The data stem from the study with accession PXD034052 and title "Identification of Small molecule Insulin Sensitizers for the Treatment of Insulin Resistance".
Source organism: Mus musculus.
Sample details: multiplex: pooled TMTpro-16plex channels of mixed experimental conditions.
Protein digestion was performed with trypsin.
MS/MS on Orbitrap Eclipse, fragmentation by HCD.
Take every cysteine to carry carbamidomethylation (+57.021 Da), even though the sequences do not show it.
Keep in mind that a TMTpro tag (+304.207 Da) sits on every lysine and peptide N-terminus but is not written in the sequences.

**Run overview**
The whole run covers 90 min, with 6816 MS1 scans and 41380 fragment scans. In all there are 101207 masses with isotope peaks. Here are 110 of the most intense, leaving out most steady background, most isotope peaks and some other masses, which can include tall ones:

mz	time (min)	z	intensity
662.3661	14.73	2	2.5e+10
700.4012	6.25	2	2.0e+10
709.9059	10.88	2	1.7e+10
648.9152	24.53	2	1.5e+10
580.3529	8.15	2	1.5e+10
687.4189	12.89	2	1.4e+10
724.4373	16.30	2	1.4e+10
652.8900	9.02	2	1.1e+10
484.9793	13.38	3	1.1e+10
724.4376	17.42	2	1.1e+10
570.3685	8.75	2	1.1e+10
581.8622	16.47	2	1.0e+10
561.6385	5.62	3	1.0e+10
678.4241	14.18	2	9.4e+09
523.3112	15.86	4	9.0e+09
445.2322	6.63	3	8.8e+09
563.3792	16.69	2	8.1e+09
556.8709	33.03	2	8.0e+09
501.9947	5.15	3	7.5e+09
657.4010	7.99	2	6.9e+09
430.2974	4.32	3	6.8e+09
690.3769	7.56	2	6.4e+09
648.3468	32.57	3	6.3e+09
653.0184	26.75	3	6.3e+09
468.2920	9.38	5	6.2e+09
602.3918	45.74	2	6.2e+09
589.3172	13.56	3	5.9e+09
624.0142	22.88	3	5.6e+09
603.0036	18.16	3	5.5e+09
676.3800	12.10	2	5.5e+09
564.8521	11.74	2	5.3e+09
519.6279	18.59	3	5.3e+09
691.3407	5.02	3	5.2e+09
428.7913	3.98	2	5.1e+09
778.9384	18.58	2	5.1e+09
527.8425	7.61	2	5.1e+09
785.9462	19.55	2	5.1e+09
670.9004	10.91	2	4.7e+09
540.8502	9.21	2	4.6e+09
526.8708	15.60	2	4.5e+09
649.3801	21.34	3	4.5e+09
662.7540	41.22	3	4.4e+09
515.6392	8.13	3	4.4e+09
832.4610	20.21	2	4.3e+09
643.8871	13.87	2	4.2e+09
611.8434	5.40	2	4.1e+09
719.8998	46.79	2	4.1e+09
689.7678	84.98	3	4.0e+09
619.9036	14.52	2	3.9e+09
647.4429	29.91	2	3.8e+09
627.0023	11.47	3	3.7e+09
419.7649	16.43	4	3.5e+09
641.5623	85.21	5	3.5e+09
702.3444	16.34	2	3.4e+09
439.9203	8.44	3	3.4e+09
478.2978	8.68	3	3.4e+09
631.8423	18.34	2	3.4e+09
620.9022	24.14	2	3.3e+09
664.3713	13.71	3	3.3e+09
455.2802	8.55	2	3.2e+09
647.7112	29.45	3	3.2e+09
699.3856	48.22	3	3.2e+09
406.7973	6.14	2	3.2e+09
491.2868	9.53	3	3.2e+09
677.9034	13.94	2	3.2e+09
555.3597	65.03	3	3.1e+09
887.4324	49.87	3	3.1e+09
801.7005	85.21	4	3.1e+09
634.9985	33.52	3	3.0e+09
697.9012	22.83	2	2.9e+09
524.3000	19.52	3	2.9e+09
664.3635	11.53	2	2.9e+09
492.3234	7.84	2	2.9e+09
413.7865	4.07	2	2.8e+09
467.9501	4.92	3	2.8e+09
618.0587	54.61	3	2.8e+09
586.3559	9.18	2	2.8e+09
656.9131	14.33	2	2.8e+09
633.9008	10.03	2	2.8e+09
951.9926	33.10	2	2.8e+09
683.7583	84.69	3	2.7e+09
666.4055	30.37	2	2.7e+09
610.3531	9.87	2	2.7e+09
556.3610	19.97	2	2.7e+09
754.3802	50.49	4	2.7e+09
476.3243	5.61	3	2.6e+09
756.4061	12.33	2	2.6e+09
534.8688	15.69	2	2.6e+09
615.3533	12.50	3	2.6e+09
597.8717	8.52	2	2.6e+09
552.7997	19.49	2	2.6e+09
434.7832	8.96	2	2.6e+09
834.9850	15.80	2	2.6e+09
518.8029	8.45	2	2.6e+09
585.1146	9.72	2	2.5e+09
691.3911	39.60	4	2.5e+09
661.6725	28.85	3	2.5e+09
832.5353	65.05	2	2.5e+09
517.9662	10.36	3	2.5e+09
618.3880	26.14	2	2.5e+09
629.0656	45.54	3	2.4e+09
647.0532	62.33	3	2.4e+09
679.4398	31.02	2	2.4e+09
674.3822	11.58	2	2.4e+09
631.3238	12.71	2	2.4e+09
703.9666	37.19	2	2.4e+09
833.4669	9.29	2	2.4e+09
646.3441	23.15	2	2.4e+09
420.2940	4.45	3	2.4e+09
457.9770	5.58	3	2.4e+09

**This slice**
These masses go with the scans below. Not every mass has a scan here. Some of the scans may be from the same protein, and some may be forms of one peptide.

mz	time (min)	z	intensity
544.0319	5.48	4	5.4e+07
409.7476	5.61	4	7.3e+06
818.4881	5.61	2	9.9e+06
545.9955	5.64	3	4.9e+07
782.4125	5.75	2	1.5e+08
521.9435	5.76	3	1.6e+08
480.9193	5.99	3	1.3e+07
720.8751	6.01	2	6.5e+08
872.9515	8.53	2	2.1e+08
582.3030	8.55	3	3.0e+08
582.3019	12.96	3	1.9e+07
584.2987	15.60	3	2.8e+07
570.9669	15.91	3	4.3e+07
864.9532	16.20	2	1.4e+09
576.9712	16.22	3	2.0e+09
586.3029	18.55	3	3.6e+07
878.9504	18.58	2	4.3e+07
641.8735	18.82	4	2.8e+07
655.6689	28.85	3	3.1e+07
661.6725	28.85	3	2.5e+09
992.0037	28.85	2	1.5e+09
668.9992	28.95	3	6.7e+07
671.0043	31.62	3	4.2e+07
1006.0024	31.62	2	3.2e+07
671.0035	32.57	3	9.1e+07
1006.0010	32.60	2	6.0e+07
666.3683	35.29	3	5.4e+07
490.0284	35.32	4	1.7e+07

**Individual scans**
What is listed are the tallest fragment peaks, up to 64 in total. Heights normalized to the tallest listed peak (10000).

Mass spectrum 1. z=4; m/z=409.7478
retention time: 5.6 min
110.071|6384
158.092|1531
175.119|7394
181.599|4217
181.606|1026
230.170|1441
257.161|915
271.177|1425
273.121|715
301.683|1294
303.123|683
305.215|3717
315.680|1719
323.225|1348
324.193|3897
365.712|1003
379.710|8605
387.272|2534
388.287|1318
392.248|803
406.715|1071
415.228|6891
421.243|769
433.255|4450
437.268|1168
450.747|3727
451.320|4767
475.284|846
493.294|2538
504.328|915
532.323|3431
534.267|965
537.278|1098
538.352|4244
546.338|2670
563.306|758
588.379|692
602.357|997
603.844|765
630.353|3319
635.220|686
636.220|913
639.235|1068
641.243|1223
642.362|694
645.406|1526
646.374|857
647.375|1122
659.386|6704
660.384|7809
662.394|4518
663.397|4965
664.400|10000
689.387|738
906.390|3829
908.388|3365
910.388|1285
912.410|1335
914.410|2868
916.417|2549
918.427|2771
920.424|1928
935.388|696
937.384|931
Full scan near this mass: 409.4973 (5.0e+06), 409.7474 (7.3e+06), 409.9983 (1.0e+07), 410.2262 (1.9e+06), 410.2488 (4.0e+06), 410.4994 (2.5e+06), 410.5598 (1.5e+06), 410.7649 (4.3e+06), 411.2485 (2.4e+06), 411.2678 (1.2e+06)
Interpretation: STHQAAVVSK (99%)
Protein: Caldesmon 1 (Cald1, E9QA16)
Annotation: y_1 at 451.320; y_2 at 538.352; b_1 at 392.248; b_2 at 493.294; b_3 at 630.353; b_3(2+) at 315.680; b_4(2+) at 379.710; b_5(2+) at 415.228; b_6(2+) at 450.747; b_2-H2O at 475.284; b_5-NH3(2+) at 406.715; a_3 at 602.357; immonium H at 110.071; cleaved tag at 305.215

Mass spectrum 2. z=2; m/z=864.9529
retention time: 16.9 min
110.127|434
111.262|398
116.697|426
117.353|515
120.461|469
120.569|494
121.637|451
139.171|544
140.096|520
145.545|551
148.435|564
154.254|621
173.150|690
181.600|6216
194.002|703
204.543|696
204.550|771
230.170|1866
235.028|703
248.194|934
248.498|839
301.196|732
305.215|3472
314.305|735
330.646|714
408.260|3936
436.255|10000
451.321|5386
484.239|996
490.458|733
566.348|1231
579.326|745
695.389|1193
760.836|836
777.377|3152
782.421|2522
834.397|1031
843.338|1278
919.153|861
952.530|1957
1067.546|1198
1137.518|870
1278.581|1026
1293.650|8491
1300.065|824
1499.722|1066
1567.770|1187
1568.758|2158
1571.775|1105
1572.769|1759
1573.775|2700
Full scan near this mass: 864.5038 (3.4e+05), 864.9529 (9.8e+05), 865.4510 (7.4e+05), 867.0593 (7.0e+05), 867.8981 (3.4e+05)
Interpretation: MPEDGLSEDK (99%)
Protein: Caldesmon 1 (Cald1, E9QA16)
Annotation: y_1 at 451.321; y_2 at 566.348; y_3 at 695.389; y_4 at 782.421; y_6 at 952.530; y_7 at 1067.546; y_9 at 1293.650; b_1 at 436.255; b_4 at 777.377; b_5 at 834.397; b_9 at 1278.581; a_1 at 408.260; cleaved tag at 305.215

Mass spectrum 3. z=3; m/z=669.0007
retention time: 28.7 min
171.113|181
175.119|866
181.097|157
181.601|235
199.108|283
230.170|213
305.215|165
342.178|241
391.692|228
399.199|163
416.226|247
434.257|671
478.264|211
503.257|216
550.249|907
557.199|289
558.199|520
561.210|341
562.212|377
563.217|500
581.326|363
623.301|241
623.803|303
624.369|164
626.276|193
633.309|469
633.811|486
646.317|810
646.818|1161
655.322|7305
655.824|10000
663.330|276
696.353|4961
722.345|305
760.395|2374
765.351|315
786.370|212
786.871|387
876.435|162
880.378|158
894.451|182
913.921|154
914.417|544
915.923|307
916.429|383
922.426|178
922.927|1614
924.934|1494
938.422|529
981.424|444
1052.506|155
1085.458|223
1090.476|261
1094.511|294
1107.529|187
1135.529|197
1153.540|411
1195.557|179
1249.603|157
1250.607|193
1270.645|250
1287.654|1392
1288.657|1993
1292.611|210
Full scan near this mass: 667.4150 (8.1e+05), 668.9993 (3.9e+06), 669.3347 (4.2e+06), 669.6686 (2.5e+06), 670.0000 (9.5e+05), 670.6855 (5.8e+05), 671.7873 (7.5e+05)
Interpretation: EFDPTITDGSLSGPSR and a sodium ion in place of a proton (+21.982 Da), position not fixed by the fragments (90%)
Protein: Caldesmon 1 (Cald1, E9QA16)
Annotation: y_1 at 175.119; y_4 at 416.226; y_5 at 503.257; y_8 at 760.395; y_13(2+) at 655.322; y_15(2+) at 786.370; b_1 at 434.257; b_2 at 581.326; b_3 at 696.353; b_5 at 894.451; y_3-NH3 at 342.178; y_4-NH3 at 399.199; y_9-NH3 at 880.378; y_10-NH3 at 981.424; y_11-NH3 at 1094.511; y_12-NH3 at 1195.557; y_13-NH3 at 1292.611; y_13-H2O(2+) at 646.317; b_5-H2O at 876.435; p-NH3(3+) at 663.330; int(PT-CO) at 171.113; int(PT-H2O) at 181.097; int(PT) at 199.108; int(PTITD(na)) at 550.249; cleaved tag at 305.215; y_13-H2O(2+)+i at 646.818; y_13(2+)+i at 655.824; y_15(2+)+i at 786.871

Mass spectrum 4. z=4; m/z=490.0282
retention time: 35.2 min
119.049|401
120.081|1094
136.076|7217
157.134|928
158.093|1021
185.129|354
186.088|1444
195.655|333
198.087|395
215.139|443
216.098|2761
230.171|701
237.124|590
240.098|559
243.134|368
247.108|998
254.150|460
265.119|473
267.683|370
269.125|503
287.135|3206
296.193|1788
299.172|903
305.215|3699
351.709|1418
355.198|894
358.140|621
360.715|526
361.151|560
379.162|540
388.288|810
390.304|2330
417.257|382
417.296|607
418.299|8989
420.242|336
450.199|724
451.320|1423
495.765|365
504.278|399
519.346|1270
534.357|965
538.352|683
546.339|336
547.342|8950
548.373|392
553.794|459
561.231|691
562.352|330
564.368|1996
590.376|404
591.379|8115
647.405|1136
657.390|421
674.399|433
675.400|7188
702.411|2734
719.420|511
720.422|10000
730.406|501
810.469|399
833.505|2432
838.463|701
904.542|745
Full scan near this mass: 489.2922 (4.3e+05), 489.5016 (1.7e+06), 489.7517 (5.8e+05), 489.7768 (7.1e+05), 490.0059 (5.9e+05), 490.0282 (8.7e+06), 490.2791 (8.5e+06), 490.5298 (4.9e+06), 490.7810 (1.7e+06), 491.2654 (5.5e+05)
Interpretation: LEQYTNAIEGT(-h2o)K (90%)
Protein: Caldesmon 1 (Cald1, E9QA16)
Annotation: y_1 at 451.320; y_2 at 534.357; y_2(2+) at 267.683; y_3 at 591.379; y_3(2+) at 296.193; y_4 at 720.422; y_4(2+) at 360.715; y_5 at 833.505; y_5(2+) at 417.257; y_6 at 904.542; b_1 at 418.299; b_2 at 547.342; b_3 at 675.400; b_4 at 838.463; y_4-H2O at 702.411; y_4-H2O(2+) at 351.709; b_3-H2O at 657.390; a_1 at 390.304; a_2 at 519.346; a_3 at 647.405; a_4 at 810.469; int(AI-CO) at 157.134; int(NA-CO) at 158.093; int(AI) at 185.129; int(NA) at 186.088; int(TN-H2O) at 198.087; int(IE-CO) at 215.139; int(TN) at 216.098; int(YT-CO) at 237.124; int(IE) at 243.134; int(YT-H2O) at 247.108; int(YT) at 265.119; int(TNA-H2O) at 269.125; int(TNA) at 287.135; int(NAI) at 299.172; int(YTN-H2O) at 361.151; int(YTN) at 379.162; int(YTNA) at 450.199; immonium Y at 136.076; cleaved tag at 305.215

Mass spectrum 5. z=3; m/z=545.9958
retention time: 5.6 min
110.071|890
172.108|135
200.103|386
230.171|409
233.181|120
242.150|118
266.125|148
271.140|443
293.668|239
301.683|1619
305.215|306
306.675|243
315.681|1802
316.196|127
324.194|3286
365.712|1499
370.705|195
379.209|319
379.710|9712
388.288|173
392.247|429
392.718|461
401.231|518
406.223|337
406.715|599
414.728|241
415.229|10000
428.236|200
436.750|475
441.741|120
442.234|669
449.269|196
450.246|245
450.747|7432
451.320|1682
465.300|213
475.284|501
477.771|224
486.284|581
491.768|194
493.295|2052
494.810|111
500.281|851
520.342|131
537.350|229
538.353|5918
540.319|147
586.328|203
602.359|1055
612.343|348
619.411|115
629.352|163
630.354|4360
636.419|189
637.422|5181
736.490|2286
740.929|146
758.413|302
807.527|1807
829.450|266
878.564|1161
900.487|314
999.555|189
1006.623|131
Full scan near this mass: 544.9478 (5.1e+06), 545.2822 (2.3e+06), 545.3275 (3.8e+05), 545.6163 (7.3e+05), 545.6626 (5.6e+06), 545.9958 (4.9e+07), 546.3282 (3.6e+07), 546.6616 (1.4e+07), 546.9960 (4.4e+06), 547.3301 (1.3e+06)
The same neutral mass as scan 1, in a different charge state and at about the same time. Shared peaks include scan 1's b_2, b_3, b_3(2+), b_4(2+), b_5(2+), b_6(2+), y_1 and y_2.
Interpretation: STHQAAVVSK (99%)
Protein: Caldesmon 1 (Cald1, E9QA16)
Annotation: y_1 at 451.320; y_2 at 538.353; y_3 at 637.422; y_4 at 736.490; y_5 at 807.527; y_6 at 878.564; y_7 at 1006.623; b_1 at 392.247; b_2 at 493.295; b_3 at 630.354; b_3(2+) at 315.681; b_4 at 758.413; b_4(2+) at 379.710; b_5 at 829.450; b_5(2+) at 415.229; b_6 at 900.487; b_6(2+) at 450.747; b_7 at 999.555; b_7(2+) at 500.281; y_2-H2O at 520.342; y_3-H2O at 619.411; y_7-H2O(2+) at 494.810; b_2-H2O at 475.284; b_3-H2O at 612.343; b_3-H2O(2+) at 306.675; b_4-H2O(2+) at 370.705; b_5-H2O(2+) at 406.223; b_5-NH3(2+) at 406.715; b_6-H2O(2+) at 441.741; b_6-NH3(2+) at 442.234; b_7-NH3(2+) at 491.768; a_2 at 465.300; a_3 at 602.359; p-NH3(3+) at 540.319; int(QA-CO) at 172.108; int(QA) at 200.103; int(AAV) at 242.150; int(HQ) at 266.125; int(QAA) at 271.140; immonium H at 110.071; cleaved tag at 305.215

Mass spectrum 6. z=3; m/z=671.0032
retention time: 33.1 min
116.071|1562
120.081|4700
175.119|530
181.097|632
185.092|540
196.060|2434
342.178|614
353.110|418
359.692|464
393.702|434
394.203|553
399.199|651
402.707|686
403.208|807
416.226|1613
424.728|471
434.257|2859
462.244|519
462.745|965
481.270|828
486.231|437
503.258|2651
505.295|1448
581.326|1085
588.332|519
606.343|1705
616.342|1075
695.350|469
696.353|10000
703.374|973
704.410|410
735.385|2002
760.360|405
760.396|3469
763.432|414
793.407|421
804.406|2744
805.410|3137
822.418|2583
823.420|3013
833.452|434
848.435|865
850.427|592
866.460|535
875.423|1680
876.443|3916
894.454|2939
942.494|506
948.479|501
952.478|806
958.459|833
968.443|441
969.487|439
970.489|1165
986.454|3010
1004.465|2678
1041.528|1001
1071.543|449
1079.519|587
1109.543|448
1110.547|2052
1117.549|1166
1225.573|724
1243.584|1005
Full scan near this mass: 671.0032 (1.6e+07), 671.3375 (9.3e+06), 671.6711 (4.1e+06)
Against scan 3, the neutral mass is about 6.01 Da heavier. Recurring here: scan 3's b_1, b_2, b_3, b_5, y_1, y_4, y_5 and y_8.
Interpretation: EFDPTIT(fo)DGSLSGPSR (90%)
Protein: Caldesmon 1 (Cald1, E9QA16)
Annotation: y_1 at 175.119; y_4 at 416.226; y_5 at 503.258; y_6 at 616.342; y_7 at 703.374; y_8 at 760.396; y_9 at 875.423; y_10 at 1004.465; y_11 at 1117.549; b_1 at 434.257; b_2 at 581.326; b_3 at 696.353; b_4 at 793.407; b_5 at 894.454; y_3-NH3 at 342.178; y_4-NH3 at 399.199; y_5-NH3 at 486.231; y_10-H2O at 986.454; b_5-H2O at 876.443; a_5 at 866.460; int(PS) at 185.092; immonium F at 120.081

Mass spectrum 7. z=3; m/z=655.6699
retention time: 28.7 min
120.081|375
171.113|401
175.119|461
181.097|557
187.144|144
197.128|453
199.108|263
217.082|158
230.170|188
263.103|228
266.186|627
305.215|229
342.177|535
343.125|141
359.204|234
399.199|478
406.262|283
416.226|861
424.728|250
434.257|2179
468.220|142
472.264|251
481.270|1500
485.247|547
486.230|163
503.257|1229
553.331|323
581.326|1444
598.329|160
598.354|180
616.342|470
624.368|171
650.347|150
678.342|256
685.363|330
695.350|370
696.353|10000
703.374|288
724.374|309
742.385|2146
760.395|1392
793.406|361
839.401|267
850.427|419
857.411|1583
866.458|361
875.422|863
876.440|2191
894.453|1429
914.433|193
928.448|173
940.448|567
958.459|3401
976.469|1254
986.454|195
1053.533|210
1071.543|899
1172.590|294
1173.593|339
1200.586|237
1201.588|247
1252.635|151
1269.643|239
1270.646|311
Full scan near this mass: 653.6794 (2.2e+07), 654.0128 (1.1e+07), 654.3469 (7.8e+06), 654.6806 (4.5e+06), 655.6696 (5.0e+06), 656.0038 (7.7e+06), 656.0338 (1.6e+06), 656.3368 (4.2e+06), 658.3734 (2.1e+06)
Interpretation: EFDPTITDGS(-h2o)LSGPSR (35%); EFDPTITD(-h2o)GSLSGPSR (25%); EFDPTIT(-h2o)DGSLSGPSR (20%)
Protein: Caldesmon 1 (Cald1, E9QA16)
Annotation (top candidate): y_1 at 175.119; y_3 at 359.204; y_4 at 416.226; y_5 at 503.257; y_6 at 616.342; y_7 at 685.363; y_8 at 742.385; y_9 at 857.411; y_10 at 958.459; y_11 at 1071.543; y_12 at 1172.590; y_13 at 1269.643; b_1 at 434.257; b_2 at 581.326; b_3 at 696.353; b_4 at 793.406; b_5 at 894.453; y_3-NH3 at 342.177; y_4-NH3 at 399.199; y_5-H2O at 485.247; y_5-NH3 at 486.230; y_6-H2O at 598.329; y_8-H2O at 724.374; y_9-H2O at 839.401; y_10-H2O at 940.448; y_11-H2O at 1053.533; b_3-H2O at 678.342; b_5-H2O at 876.440; a_1 at 406.262; a_2 at 553.331; a_5 at 866.458; int(PT-CO) at 171.113; int(PT-H2O) at 181.097; int(PT) at 199.108; int(TD) at 217.082; int(FD) at 263.103; int(TDGS(-h2o)) at 343.125; immonium F at 120.081; cleaved tag at 305.215; y_12+i at 1173.593; y_13+i at 1270.646

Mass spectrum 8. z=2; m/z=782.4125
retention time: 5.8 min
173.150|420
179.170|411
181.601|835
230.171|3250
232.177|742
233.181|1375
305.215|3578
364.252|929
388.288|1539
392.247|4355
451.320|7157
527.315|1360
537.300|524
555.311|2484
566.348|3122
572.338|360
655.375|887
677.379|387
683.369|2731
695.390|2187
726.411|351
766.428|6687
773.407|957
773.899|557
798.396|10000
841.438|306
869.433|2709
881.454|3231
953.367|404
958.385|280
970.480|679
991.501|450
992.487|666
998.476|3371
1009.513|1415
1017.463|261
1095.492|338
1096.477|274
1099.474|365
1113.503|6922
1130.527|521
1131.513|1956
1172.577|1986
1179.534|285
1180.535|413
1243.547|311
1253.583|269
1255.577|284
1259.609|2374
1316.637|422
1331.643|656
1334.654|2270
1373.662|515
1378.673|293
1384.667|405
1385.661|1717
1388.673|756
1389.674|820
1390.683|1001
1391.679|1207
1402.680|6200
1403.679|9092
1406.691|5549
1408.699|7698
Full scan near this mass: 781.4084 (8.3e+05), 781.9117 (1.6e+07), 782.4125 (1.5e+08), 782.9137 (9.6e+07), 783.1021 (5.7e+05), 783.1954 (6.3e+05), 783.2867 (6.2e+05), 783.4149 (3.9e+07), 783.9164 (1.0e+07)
Interpretation: SYQDAEDK (99%)
Protein: Caldesmon 1 (Cald1, E9QA16)
Annotation: y_1 at 451.320; y_2 at 566.348; y_3 at 695.390; y_4 at 766.428; y_5 at 881.454; y_6 at 1009.513; y_7 at 1172.577; b_1 at 392.247; b_2 at 555.311; b_3 at 683.369; b_4 at 798.396; b_5 at 869.433; b_6 at 998.476; b_7 at 1113.503; y_3-H2O at 677.379; y_6-H2O at 991.501; y_6-NH3 at 992.487; b_2-H2O at 537.300; b_7-H2O at 1095.492; b_7-NH3 at 1096.477; a_1 at 364.252; a_2 at 527.315; a_3 at 655.375; a_5 at 841.438; a_6 at 970.480; p-H2O(2+) at 773.407; p-NH3(2+) at 773.899; cleaved tag at 305.215

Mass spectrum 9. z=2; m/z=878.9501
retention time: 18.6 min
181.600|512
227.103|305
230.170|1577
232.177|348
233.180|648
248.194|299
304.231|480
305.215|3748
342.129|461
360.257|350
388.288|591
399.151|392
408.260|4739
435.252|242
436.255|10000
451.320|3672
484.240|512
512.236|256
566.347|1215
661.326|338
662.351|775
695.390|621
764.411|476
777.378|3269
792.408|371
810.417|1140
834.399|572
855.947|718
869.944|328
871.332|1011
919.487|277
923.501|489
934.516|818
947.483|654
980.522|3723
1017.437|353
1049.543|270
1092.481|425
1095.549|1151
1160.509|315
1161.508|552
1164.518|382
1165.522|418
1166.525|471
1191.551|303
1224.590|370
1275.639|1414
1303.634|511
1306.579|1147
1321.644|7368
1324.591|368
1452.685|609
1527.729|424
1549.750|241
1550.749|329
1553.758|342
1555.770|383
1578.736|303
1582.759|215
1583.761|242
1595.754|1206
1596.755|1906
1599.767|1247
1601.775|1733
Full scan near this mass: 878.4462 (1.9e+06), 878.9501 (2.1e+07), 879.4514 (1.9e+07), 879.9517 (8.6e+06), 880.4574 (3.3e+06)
Against scan 2, the neutral mass is about 27.99 Da heavier. Shared peaks include scan 2's b_1, b_4, b_5, y_1, y_2 and y_3. Shifted by that mass: scan 2's b_9 to 1306.579, y_4 to 810.417, y_6 to 980.522, y_7 to 1095.549, y_9 to 1321.644.
Interpretation: MPEDGLS(fo)EDK (90%)
Protein: Caldesmon 1 (Cald1, E9QA16)
Annotation: y_1 at 451.320; y_2 at 566.347; y_3 at 695.390; y_4 at 810.417; y_5 at 923.501; y_6 at 980.522; y_7 at 1095.549; y_8 at 1224.590; y_9 at 1321.644; y_9(2+) at 661.326; b_1 at 436.255; b_3 at 662.351; b_4 at 777.378; b_5 at 834.399; b_6 at 947.483; b_8 at 1191.551; b_9 at 1306.579; y_4-H2O at 792.408; y_9-H2O at 1303.634; a_1 at 408.260; a_6 at 919.487; p-H2O(2+) at 869.944; int(PE) at 227.103; int(PED) at 342.129; int(PEDG) at 399.151; int(PEDGL) at 512.236; cleaved tag at 305.215

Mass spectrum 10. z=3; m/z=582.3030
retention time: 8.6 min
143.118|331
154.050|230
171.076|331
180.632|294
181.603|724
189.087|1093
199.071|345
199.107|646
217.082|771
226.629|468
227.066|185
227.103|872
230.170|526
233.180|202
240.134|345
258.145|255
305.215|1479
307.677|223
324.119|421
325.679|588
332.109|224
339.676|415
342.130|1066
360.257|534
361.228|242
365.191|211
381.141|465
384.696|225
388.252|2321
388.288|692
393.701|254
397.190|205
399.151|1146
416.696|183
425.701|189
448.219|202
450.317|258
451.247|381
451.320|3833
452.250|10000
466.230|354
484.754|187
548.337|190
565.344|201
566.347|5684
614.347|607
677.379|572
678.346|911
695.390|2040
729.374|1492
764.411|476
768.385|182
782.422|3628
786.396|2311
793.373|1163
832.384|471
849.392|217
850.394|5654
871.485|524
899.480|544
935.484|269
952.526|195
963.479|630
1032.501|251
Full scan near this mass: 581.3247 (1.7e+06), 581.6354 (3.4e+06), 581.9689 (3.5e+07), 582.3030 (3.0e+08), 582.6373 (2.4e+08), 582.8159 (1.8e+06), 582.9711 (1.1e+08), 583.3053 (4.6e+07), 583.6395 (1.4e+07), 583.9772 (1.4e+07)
Against scan 2, this peptide measures about 16.00 Da heavier. Shared peaks include scan 2's y_1, y_2, y_3, y_4 and y_6. Shifted by that mass: that scan's b_1 to 452.250, b_4 to 793.373, b_5 to 850.394.
Interpretation: M(ox)PEDGLSEDK (99%)
Protein: Caldesmon 1 (Cald1, E9QA16)
Annotation: y_1 at 451.320; y_2 at 566.347; y_3 at 695.390; y_4 at 782.422; y_6 at 952.526; b_1 at 452.250; b_3 at 678.346; b_4 at 793.373; b_5 at 850.394; b_6 at 963.479; y_2-H2O at 548.337; y_3-H2O at 677.379; y_4-H2O at 764.411; b_3-CH4SO at 614.347; b_4-CH4SO at 729.374; b_5-CH4SO at 786.396; b_5-H2O at 832.384; b_6-CH4SO at 899.480; b_7-H2O at 1032.501; a_6 at 935.484; int(SE-CO) at 189.087; int(SE-H2O) at 199.071; int(PE-CO) at 199.107; int(SE) at 217.082; int(PE) at 227.103; int(GLS-H2O) at 240.134; int(GLS) at 258.145; int(PED-H2O) at 324.119; int(SED) at 332.109; int(PED) at 342.130; int(PEDG) at 399.151; cleaved tag at 305.215

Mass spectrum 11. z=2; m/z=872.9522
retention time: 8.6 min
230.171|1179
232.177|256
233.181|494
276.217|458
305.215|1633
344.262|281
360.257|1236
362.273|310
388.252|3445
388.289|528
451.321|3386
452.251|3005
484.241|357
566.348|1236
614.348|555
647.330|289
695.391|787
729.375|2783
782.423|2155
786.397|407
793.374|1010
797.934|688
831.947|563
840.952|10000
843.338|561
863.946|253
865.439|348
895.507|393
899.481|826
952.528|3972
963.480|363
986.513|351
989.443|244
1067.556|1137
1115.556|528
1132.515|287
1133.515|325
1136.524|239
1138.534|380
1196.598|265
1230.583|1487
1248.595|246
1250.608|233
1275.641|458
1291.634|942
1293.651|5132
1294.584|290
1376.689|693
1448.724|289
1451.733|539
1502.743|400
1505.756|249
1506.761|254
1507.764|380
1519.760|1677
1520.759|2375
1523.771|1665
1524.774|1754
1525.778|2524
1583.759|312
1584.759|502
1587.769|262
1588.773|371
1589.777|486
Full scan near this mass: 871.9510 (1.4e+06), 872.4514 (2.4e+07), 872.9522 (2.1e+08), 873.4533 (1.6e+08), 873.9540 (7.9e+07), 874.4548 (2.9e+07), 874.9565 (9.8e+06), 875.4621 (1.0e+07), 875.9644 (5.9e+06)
Same neutral mass as scan 10, in a different charge state and at about the same time. The peaks in common include that scan's b_1, b_4, b_6, y_1, y_2, y_3, y_4 and y_6.
Interpretation: M(ox)PEDGLSEDK (99%)
Protein: Caldesmon 1 (Cald1, E9QA16)
Annotation: y_1 at 451.321; y_2 at 566.348; y_3 at 695.391; y_4 at 782.423; y_5 at 895.507; y_6 at 952.528; y_7 at 1067.556; y_8 at 1196.598; y_9 at 1293.651; y_9(2+) at 647.330; b_1 at 452.251; b_4 at 793.374; b_6 at 963.480; b_9 at 1294.584; y_9-H2O at 1275.641; b_3-CH4SO at 614.348; b_4-CH4SO at 729.375; b_5-CH4SO at 786.397; b_6-CH4SO at 899.481; b_7-CH4SO at 986.513; b_8-CH4SO at 1115.556; b_9-CH4SO at 1230.583; p-CH4SO(2+) at 840.952; p-H2O(2+) at 863.946; cleaved tag at 305.215

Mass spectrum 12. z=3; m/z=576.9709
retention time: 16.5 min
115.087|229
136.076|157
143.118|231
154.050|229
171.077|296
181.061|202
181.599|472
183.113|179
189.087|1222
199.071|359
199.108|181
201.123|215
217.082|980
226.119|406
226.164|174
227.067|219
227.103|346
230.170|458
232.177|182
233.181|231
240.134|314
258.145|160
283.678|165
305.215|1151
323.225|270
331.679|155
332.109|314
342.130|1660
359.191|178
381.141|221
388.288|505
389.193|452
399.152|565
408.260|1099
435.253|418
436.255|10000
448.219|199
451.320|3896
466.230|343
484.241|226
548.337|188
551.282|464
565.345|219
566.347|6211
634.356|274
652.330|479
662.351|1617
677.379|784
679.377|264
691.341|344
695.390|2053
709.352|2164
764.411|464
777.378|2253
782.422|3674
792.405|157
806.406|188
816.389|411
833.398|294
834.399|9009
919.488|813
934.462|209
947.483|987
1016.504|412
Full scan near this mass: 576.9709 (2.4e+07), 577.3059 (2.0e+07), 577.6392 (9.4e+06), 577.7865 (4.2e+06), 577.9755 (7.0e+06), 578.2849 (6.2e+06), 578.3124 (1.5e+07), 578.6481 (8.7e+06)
Same neutral mass as scan 2, in a different charge state and at about the same time. Recurring here: scan 2's b_1, b_4, b_5, y_1, y_2, y_3 and y_4.
Interpretation: MPEDGLSEDK (99%)
Protein: Caldesmon 1 (Cald1, E9QA16)
Annotation: y_1 at 451.320; y_1(2+) at 226.164; y_2 at 566.347; y_2(2+) at 283.678; y_3 at 695.390; y_4 at 782.422; b_1 at 436.255; b_3 at 662.351; b_4 at 777.378; b_5 at 834.399; b_6 at 947.483; y_2-H2O at 548.337; y_3-H2O at 677.379; y_4-H2O at 764.411; b_5-H2O at 816.389; b_7-H2O at 1016.504; a_1 at 408.260; a_3 at 634.356; a_5 at 806.406; a_6 at 919.488; int(LS-H2O) at 183.113; int(SE-CO) at 189.087; int(SE-H2O) at 199.071; int(PE-CO) at 199.108; int(LS) at 201.123; int(SE) at 217.082; int(PE) at 227.103; int(GLS-H2O) at 240.134; int(GLS) at 258.145; int(SED) at 332.109; int(PED) at 342.130; int(PEDG) at 399.152; cleaved tag at 305.215

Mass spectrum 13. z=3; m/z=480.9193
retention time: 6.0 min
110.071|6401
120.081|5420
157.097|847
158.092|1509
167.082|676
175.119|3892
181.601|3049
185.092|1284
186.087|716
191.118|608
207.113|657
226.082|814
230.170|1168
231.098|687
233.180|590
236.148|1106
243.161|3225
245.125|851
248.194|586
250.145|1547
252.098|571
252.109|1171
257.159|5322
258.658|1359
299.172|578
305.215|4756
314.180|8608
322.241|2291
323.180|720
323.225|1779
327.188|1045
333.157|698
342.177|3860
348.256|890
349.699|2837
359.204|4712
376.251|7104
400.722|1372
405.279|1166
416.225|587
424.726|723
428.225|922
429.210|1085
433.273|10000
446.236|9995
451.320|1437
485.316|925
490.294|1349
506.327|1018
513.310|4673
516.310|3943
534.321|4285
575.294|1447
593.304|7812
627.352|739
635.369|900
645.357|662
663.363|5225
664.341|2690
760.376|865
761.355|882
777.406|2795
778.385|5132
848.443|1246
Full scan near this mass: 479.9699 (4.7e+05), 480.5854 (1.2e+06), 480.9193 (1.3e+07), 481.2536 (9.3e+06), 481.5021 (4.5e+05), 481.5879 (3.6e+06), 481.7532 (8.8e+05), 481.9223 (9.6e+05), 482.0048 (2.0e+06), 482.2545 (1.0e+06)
Interpretation: QTENAFSPSR (99%)
Protein: Caldesmon 1 (Cald1, E9QA16)
Annotation: y_1 at 175.119; y_3 at 359.204; y_4 at 446.236; y_5 at 593.304; y_6 at 664.341; y_7 at 778.385; b_1 at 433.273; b_2 at 534.321; b_3 at 663.363; b_4 at 777.406; b_5 at 848.443; y_1-NH3 at 158.092; y_2-NH3 at 245.125; y_3-NH3 at 342.177; y_4-H2O at 428.225; y_4-NH3 at 429.210; y_5-H2O at 575.294; y_7-NH3 at 761.355; b_2-H2O at 516.310; b_3-H2O at 645.357; b_4-NH3 at 760.376; a_1 at 405.279; a_2 at 506.327; a_3 at 635.369; int(SP-CO) at 157.097; int(SP-H2O) at 167.082; int(SP) at 185.092; int(NA) at 186.087; int(TE) at 231.098; int(NAF) at 333.157; immonium F at 120.081; cleaved tag at 305.215

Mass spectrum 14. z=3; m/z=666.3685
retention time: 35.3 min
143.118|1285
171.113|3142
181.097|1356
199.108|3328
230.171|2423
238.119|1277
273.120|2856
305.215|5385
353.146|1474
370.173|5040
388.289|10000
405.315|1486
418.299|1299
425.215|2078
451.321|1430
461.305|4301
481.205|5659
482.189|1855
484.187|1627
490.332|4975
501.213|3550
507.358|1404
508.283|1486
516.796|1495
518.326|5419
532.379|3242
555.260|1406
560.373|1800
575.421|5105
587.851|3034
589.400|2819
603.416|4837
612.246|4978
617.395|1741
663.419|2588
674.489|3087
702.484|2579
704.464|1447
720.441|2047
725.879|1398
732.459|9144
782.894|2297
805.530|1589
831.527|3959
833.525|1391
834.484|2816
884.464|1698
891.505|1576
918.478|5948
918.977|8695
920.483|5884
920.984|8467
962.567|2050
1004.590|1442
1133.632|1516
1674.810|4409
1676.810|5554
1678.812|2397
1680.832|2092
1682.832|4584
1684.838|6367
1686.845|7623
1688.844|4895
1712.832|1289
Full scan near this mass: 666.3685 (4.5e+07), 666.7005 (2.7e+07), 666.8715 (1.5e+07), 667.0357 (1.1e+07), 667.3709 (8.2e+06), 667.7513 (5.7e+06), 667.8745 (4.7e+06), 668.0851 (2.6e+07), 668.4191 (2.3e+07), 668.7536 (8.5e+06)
Interpretation: no confident match

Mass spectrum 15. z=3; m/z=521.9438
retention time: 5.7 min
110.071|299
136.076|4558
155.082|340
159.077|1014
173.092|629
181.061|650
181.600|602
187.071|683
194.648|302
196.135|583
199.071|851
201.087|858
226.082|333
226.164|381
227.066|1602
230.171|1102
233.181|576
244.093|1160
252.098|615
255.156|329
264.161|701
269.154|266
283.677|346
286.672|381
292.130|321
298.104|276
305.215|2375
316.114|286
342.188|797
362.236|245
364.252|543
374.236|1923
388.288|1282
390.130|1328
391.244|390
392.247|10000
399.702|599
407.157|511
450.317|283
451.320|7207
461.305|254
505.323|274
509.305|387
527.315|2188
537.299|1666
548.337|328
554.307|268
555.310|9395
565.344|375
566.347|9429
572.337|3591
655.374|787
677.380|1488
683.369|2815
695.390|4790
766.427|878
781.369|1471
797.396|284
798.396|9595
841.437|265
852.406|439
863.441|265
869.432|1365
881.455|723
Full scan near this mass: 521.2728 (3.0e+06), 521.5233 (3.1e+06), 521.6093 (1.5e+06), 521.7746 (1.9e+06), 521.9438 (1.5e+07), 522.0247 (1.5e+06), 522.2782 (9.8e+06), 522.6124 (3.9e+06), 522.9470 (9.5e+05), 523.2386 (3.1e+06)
The same neutral mass as scan 8, at another charge and at about the same time. The peaks in common include that scan's b_3, b_4, b_5, y_1, y_2, y_3, y_4 and y_5.
Interpretation: SYQDAEDK (99%)
Protein: Caldesmon 1 (Cald1, E9QA16)
Annotation: y_1 at 451.320; y_1(2+) at 226.164; y_2 at 566.347; y_2(2+) at 283.677; y_3 at 695.390; y_4 at 766.427; y_5 at 881.455; b_1 at 392.247; b_2 at 555.310; b_3 at 683.369; b_4 at 798.396; b_5 at 869.432; y_2-H2O at 548.337; y_3-H2O at 677.380; y_5-H2O at 863.441; b_2-H2O at 537.299; b_4-NH3 at 781.369; b_5-NH3 at 852.406; a_1 at 364.252; a_2 at 527.315; a_3 at 655.374; a_5 at 841.437; int(DA-CO) at 159.077; int(AE-CO) at 173.092; int(DA) at 187.071; int(AE) at 201.087; int(QD) at 244.093; int(YQ) at 292.130; int(DAE-H2O) at 298.104; int(DAE) at 316.114; int(YQD) at 407.157; immonium Y at 136.076; cleaved tag at 305.215

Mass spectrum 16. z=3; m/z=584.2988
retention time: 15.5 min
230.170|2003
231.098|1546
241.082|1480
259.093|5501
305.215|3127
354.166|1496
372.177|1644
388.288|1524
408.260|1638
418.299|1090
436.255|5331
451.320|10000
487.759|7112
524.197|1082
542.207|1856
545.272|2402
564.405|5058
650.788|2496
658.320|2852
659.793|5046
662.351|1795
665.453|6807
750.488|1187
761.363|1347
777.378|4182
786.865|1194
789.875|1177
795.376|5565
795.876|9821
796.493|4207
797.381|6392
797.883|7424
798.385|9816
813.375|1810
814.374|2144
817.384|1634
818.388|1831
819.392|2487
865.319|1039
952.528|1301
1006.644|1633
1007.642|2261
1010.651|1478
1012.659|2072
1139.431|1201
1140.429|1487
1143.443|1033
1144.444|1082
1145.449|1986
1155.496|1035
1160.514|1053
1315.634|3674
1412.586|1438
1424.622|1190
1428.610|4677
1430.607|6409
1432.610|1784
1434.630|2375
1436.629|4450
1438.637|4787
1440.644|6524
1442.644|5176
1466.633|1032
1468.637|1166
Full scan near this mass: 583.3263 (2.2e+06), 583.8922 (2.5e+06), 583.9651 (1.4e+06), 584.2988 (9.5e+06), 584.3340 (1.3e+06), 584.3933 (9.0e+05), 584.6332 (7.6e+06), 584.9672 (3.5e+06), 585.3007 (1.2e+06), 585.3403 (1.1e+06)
Interpretation: MPEDGLSEDK plus a sodium ion in place of a proton (+21.982 Da), site not determined (30%)
Protein: Caldesmon 1 (Cald1, E9QA16), if the peptide is right
Annotation: y_1 at 451.320; y_6(2+) at 487.759; y_7(2+) at 545.272; y_9 at 1315.634; y_9(2+) at 658.320; b_1 at 436.255; b_3 at 662.351; b_4 at 777.378; a_1 at 408.260; cleaved tag at 305.215

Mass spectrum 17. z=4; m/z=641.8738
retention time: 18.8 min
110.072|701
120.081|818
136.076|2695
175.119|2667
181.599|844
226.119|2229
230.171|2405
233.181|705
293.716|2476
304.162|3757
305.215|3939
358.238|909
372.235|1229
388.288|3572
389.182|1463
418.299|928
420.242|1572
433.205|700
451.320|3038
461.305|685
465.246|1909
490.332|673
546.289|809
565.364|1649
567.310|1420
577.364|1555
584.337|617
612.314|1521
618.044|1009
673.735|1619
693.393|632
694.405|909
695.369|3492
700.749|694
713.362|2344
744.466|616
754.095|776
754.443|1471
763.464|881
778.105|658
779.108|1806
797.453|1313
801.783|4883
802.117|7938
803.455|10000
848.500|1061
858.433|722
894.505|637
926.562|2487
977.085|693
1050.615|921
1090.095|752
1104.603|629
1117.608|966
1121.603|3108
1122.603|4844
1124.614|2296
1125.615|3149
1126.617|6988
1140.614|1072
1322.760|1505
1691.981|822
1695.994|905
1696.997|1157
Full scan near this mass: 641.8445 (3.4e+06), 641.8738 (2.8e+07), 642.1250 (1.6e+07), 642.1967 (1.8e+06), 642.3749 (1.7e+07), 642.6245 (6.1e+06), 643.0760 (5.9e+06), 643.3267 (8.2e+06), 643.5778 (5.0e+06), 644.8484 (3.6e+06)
Interpretation: CFTPKGSSLKIEER (99%)
Protein: Caldesmon 1 (Cald1, E9QA16)
Annotation: y_1 at 175.119; y_2 at 304.162; y_3 at 433.205; y_4 at 546.289; y_9 at 1322.760; y_11(2+) at 926.562; y_11(3+) at 618.044; y_12(2+) at 977.085; y_13(2+) at 1050.615; y_13(3+) at 700.749; b_1 at 465.246; b_2 at 612.314; b_3 at 713.362; b_10(3+) at 673.735; b_12(3+) at 754.443; b_13(3+) at 797.453; int(KGS) at 577.364; immonium F at 120.081; cleaved tag at 305.215

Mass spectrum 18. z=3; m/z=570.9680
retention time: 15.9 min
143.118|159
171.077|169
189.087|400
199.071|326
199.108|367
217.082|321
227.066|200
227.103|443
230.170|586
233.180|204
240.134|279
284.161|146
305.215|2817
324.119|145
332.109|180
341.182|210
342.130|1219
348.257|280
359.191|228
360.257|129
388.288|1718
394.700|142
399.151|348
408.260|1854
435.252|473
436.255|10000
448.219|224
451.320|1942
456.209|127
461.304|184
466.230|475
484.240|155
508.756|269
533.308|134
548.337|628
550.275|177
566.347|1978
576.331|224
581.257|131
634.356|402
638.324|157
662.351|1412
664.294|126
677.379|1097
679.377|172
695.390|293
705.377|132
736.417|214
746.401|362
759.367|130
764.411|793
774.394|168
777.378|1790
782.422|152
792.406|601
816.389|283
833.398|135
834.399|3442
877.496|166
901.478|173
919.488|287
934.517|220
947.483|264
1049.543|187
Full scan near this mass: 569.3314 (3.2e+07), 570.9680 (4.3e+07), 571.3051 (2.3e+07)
Relative to scan 12, this peptide measures about 18.01 Da lighter. The peaks in common include scan 12's b_1, b_3, b_4, b_5, b_6, y_1, y_2 and y_3. Shifted by that mass: that scan's y_4 to 764.411.
Interpretation: MPEDGLS(-h2o)EDK (90%)
Protein: Caldesmon 1 (Cald1, E9QA16)
Annotation: y_1 at 451.320; y_2 at 566.347; y_3 at 695.390; y_4 at 764.411; y_5 at 877.496; y_6 at 934.517; y_7 at 1049.543; y_9(2+) at 638.324; b_1 at 436.255; b_2 at 533.308; b_3 at 662.351; b_4 at 777.378; b_5 at 834.399; b_6 at 947.483; y_2-H2O at 548.337; y_3-H2O at 677.379; y_4-H2O at 746.401; b_4-H2O at 759.367; b_5-H2O at 816.389; a_1 at 408.260; a_3 at 634.356; a_6 at 919.488; int(S(-h2o)E-CO) at 171.077; int(S(-h2o)E) at 199.071; int(PE-CO) at 199.108; int(PE) at 227.103; int(GLS(-h2o)) at 240.134; int(PED-H2O) at 324.119; int(PED) at 342.130; int(PEDG) at 399.151; int(PEDGLS(-h2o)) at 581.257; cleaved tag at 305.215

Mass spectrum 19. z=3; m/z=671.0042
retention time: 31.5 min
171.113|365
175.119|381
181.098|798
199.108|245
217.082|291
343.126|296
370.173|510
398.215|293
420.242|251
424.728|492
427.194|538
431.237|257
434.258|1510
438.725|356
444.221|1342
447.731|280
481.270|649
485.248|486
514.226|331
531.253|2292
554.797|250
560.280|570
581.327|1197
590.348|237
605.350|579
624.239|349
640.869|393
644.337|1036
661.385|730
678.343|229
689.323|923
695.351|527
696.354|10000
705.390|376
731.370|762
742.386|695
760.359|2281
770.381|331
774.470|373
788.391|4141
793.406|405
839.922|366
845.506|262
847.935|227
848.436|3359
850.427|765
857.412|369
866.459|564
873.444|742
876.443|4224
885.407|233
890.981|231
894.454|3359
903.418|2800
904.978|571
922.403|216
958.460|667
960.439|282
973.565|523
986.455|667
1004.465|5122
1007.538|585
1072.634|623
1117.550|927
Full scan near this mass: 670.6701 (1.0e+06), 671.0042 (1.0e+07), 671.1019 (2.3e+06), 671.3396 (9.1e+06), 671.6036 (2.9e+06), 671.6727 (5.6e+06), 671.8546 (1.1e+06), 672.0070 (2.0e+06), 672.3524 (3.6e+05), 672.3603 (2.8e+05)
Same precursor as scan 6, but 2 min earlier. A modification may sit on another residue here, which would move the fragments between the two sites. Recurring here: scan 6's b_1, b_2, b_3, b_4, b_5, y_1, y_10 and y_11.
Interpretation: EFDPTITDGSLSGPS(fo)R (85%)
Protein: Caldesmon 1 (Cald1, E9QA16)
Annotation: y_1 at 175.119; y_4 at 444.221; y_5 at 531.253; y_6 at 644.337; y_7 at 731.370; y_8 at 788.391; y_9 at 903.418; y_10 at 1004.465; y_11 at 1117.550; b_1 at 434.258; b_2 at 581.327; b_3 at 696.354; b_4 at 793.406; b_5 at 894.454; b_6 at 1007.538; y_3-NH3 at 370.173; y_4-NH3 at 427.194; y_5-NH3 at 514.226; y_8-H2O at 770.381; y_9-H2O at 885.407; y_10-H2O at 986.455; b_3-H2O at 678.343; b_5-H2O at 876.443; a_5 at 866.459; int(PT-CO) at 171.113; int(PT-H2O) at 181.098; int(PT) at 199.108; int(TD) at 217.082

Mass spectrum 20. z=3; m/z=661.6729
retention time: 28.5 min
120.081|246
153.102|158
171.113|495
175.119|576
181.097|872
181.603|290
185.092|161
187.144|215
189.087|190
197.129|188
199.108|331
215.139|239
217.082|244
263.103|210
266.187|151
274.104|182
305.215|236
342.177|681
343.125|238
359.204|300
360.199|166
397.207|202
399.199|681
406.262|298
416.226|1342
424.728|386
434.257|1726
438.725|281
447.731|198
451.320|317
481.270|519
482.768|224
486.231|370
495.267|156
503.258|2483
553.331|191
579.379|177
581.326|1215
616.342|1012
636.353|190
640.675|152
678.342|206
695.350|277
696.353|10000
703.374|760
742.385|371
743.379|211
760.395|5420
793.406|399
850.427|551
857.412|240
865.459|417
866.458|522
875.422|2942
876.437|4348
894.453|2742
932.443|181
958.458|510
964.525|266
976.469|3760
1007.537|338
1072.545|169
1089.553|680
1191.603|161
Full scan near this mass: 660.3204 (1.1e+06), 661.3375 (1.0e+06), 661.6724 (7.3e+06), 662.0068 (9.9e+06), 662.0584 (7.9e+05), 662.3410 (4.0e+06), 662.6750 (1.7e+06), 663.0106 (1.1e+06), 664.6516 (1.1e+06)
Compared with scan 3, this peptide measures about 21.98 Da lighter. Shared peaks include that scan's b_1, b_2, b_3, b_5, y_1, y_4, y_5 and y_8.
Interpretation: EFDPTITDGSLSGPSR (99%)
Protein: Caldesmon 1 (Cald1, E9QA16)
Annotation: y_1 at 175.119; y_3 at 359.204; y_4 at 416.226; y_5 at 503.258; y_6 at 616.342; y_7 at 703.374; y_8 at 760.395; y_9 at 875.422; y_10 at 976.469; y_11 at 1089.553; b_1 at 434.257; b_2 at 581.326; b_3 at 696.353; b_4 at 793.406; b_5 at 894.453; b_6 at 1007.537; y_3-NH3 at 342.177; y_4-NH3 at 399.199; y_5-NH3 at 486.231; y_8-H2O at 742.385; y_9-H2O at 857.412; y_10-H2O at 958.458; b_3-H2O at 678.342; b_5-H2O at 876.437; a_1 at 406.262; a_2 at 553.331; a_5 at 866.458; int(PT-CO) at 171.113; int(PT-H2O) at 181.097; int(PS) at 185.092; int(TI-CO) at 187.144; int(TD-CO) at 189.087; int(TI-H2O) at 197.129; int(PT) at 199.108; int(TI) at 215.139; int(TD) at 217.082; int(FD) at 263.103; int(TDG) at 274.104; immonium F at 120.081; cleaved tag at 305.215

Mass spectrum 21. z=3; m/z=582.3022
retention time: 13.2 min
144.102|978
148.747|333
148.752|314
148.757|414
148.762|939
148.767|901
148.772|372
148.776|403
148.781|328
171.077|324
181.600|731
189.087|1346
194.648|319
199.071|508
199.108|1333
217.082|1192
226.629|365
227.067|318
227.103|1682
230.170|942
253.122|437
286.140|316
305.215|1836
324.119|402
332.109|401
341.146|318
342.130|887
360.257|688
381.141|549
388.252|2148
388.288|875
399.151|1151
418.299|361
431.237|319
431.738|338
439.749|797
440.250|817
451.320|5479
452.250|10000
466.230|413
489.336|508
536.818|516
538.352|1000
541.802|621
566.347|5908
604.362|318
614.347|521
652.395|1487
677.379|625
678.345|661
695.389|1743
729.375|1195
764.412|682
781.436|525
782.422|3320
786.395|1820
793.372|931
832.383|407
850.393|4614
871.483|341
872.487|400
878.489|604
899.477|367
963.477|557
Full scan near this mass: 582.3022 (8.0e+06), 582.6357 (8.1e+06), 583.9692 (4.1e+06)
Same precursor as scan 10, but 5 min later. Recurring here: scan 10's b_3, b_4, b_5, b_6, y_1, y_2, y_3 and y_4.
Interpretation: M(ox)PEDGLSEDK (99%)
Protein: Caldesmon 1 (Cald1, E9QA16)
Annotation: y_1 at 451.320; y_2 at 566.347; y_3 at 695.389; y_4 at 782.422; b_1 at 452.250; b_3 at 678.345; b_4 at 793.372; b_5 at 850.393; b_6 at 963.477; y_3-H2O at 677.379; y_4-H2O at 764.412; b_3-CH4SO at 614.347; b_4-CH4SO at 729.375; b_5-CH4SO at 786.395; b_5-H2O at 832.383; b_6-CH4SO at 899.477; int(SE-CO) at 189.087; int(SE-H2O) at 199.071; int(PE-CO) at 199.108; int(SE) at 217.082; int(PE) at 227.103; int(DGL) at 286.140; int(PED-H2O) at 324.119; int(SED) at 332.109; int(PED) at 342.130; int(PEDG) at 399.151; cleaved tag at 305.215

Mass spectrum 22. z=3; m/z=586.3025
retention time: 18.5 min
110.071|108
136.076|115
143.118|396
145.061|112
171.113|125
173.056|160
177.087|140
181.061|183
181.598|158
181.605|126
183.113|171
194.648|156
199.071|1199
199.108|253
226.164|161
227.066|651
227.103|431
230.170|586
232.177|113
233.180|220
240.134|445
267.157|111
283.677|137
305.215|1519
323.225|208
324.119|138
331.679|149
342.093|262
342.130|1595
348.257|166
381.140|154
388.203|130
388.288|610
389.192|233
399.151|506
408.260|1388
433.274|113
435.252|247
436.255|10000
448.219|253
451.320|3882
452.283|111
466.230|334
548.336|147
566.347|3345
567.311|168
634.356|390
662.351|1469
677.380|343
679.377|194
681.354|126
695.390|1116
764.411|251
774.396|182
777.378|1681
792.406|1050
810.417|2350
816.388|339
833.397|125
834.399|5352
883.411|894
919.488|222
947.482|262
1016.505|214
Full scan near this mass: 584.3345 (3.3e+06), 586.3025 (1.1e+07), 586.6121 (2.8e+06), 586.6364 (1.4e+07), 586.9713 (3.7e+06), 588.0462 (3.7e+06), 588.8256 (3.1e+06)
Same neutral mass as scan 9, at another charge and at about the same time. The peaks in common include scan 9's b_3, b_4, b_5, b_6, y_1, y_2, y_3 and y_4.
Interpretation: MPEDGLS(fo)EDK (90%)
Protein: Caldesmon 1 (Cald1, E9QA16)
Annotation: y_1 at 451.320; y_1(2+) at 226.164; y_2 at 566.347; y_2(2+) at 283.677; y_3 at 695.390; y_4 at 810.417; b_1 at 436.255; b_3 at 662.351; b_4 at 777.378; b_5 at 834.399; b_6 at 947.482; y_2-H2O at 548.336; y_3-H2O at 677.380; y_4-H2O at 792.406; b_5-H2O at 816.388; a_1 at 408.260; a_3 at 634.356; a_6 at 919.488; int(GL-CO) at 143.118; int(DG-CO) at 145.061; int(GL) at 171.113; int(DG) at 173.056; int(PE-CO) at 199.108; int(PE) at 227.103; int(PED-H2O) at 324.119; int(PED) at 342.130; int(PEDG) at 399.151; cleaved tag at 305.215

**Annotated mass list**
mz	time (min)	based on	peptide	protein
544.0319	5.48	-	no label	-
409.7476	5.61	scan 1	STHQAAVVSK	Cald1
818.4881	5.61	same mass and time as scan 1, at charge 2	STHQAAVVSK	Cald1
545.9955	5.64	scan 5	STHQAAVVSK	Cald1
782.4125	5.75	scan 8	SYQDAEDK	Cald1
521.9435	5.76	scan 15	SYQDAEDK	Cald1
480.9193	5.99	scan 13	QTENAFSPSR	Cald1
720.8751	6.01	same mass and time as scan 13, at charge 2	QTENAFSPSR	Cald1
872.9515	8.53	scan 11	M(ox)PEDGLSEDK	Cald1
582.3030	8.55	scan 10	M(ox)PEDGLSEDK	Cald1
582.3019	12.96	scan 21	M(ox)PEDGLSEDK	Cald1
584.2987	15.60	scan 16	MPEDGLSEDK with a sodium ion in place of a proton (+21.982 Da) (unlocalised) (only a guess)	Cald1, if the peptide is right
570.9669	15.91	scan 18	MPEDGLS(-h2o)EDK	Cald1
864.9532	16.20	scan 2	MPEDGLSEDK	Cald1
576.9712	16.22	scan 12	MPEDGLSEDK	Cald1
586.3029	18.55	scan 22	MPEDGLS(fo)EDK	Cald1
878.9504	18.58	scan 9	MPEDGLS(fo)EDK	Cald1
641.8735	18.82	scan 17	CFTPKGSSLKIEER	Cald1
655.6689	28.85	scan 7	EFDPTITDGS(-h2o)LSGPSR (site uncertain)	Cald1
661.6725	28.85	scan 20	EFDPTITDGSLSGPSR	Cald1
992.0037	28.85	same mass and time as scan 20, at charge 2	EFDPTITDGSLSGPSR	Cald1
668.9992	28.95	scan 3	EFDPTITDGSLSGPSR, carrying a sodium ion in place of a proton (+21.982 Da) at an undetermined site	Cald1
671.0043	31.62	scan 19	EFDPTITDGSLSGPS(fo)R	Cald1
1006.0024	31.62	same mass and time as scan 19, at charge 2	EFDPTITDGSLSGPS(fo)R	Cald1
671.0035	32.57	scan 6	EFDPTIT(fo)DGSLSGPSR	Cald1
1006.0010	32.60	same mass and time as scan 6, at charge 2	EFDPTIT(fo)DGSLSGPSR	Cald1
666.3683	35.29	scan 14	no label	-
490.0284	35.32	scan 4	LEQYTNAIEGT(-h2o)K	Cald1

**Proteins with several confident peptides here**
- Scans 1, 2, 3, 4, 5, 6, 7, 8, 9, 10, 11, 12, 13, 15, 17, 18, 19, 20, 21 and 22: 7 peptides of Caldesmon 1 (Cald1, E9QA16). These scans cover residues 120-135, 176-183, 248-257, 366-375, 380-393, 408-417 and 422-433 of its 536 residues. Scan 16 may belong here too.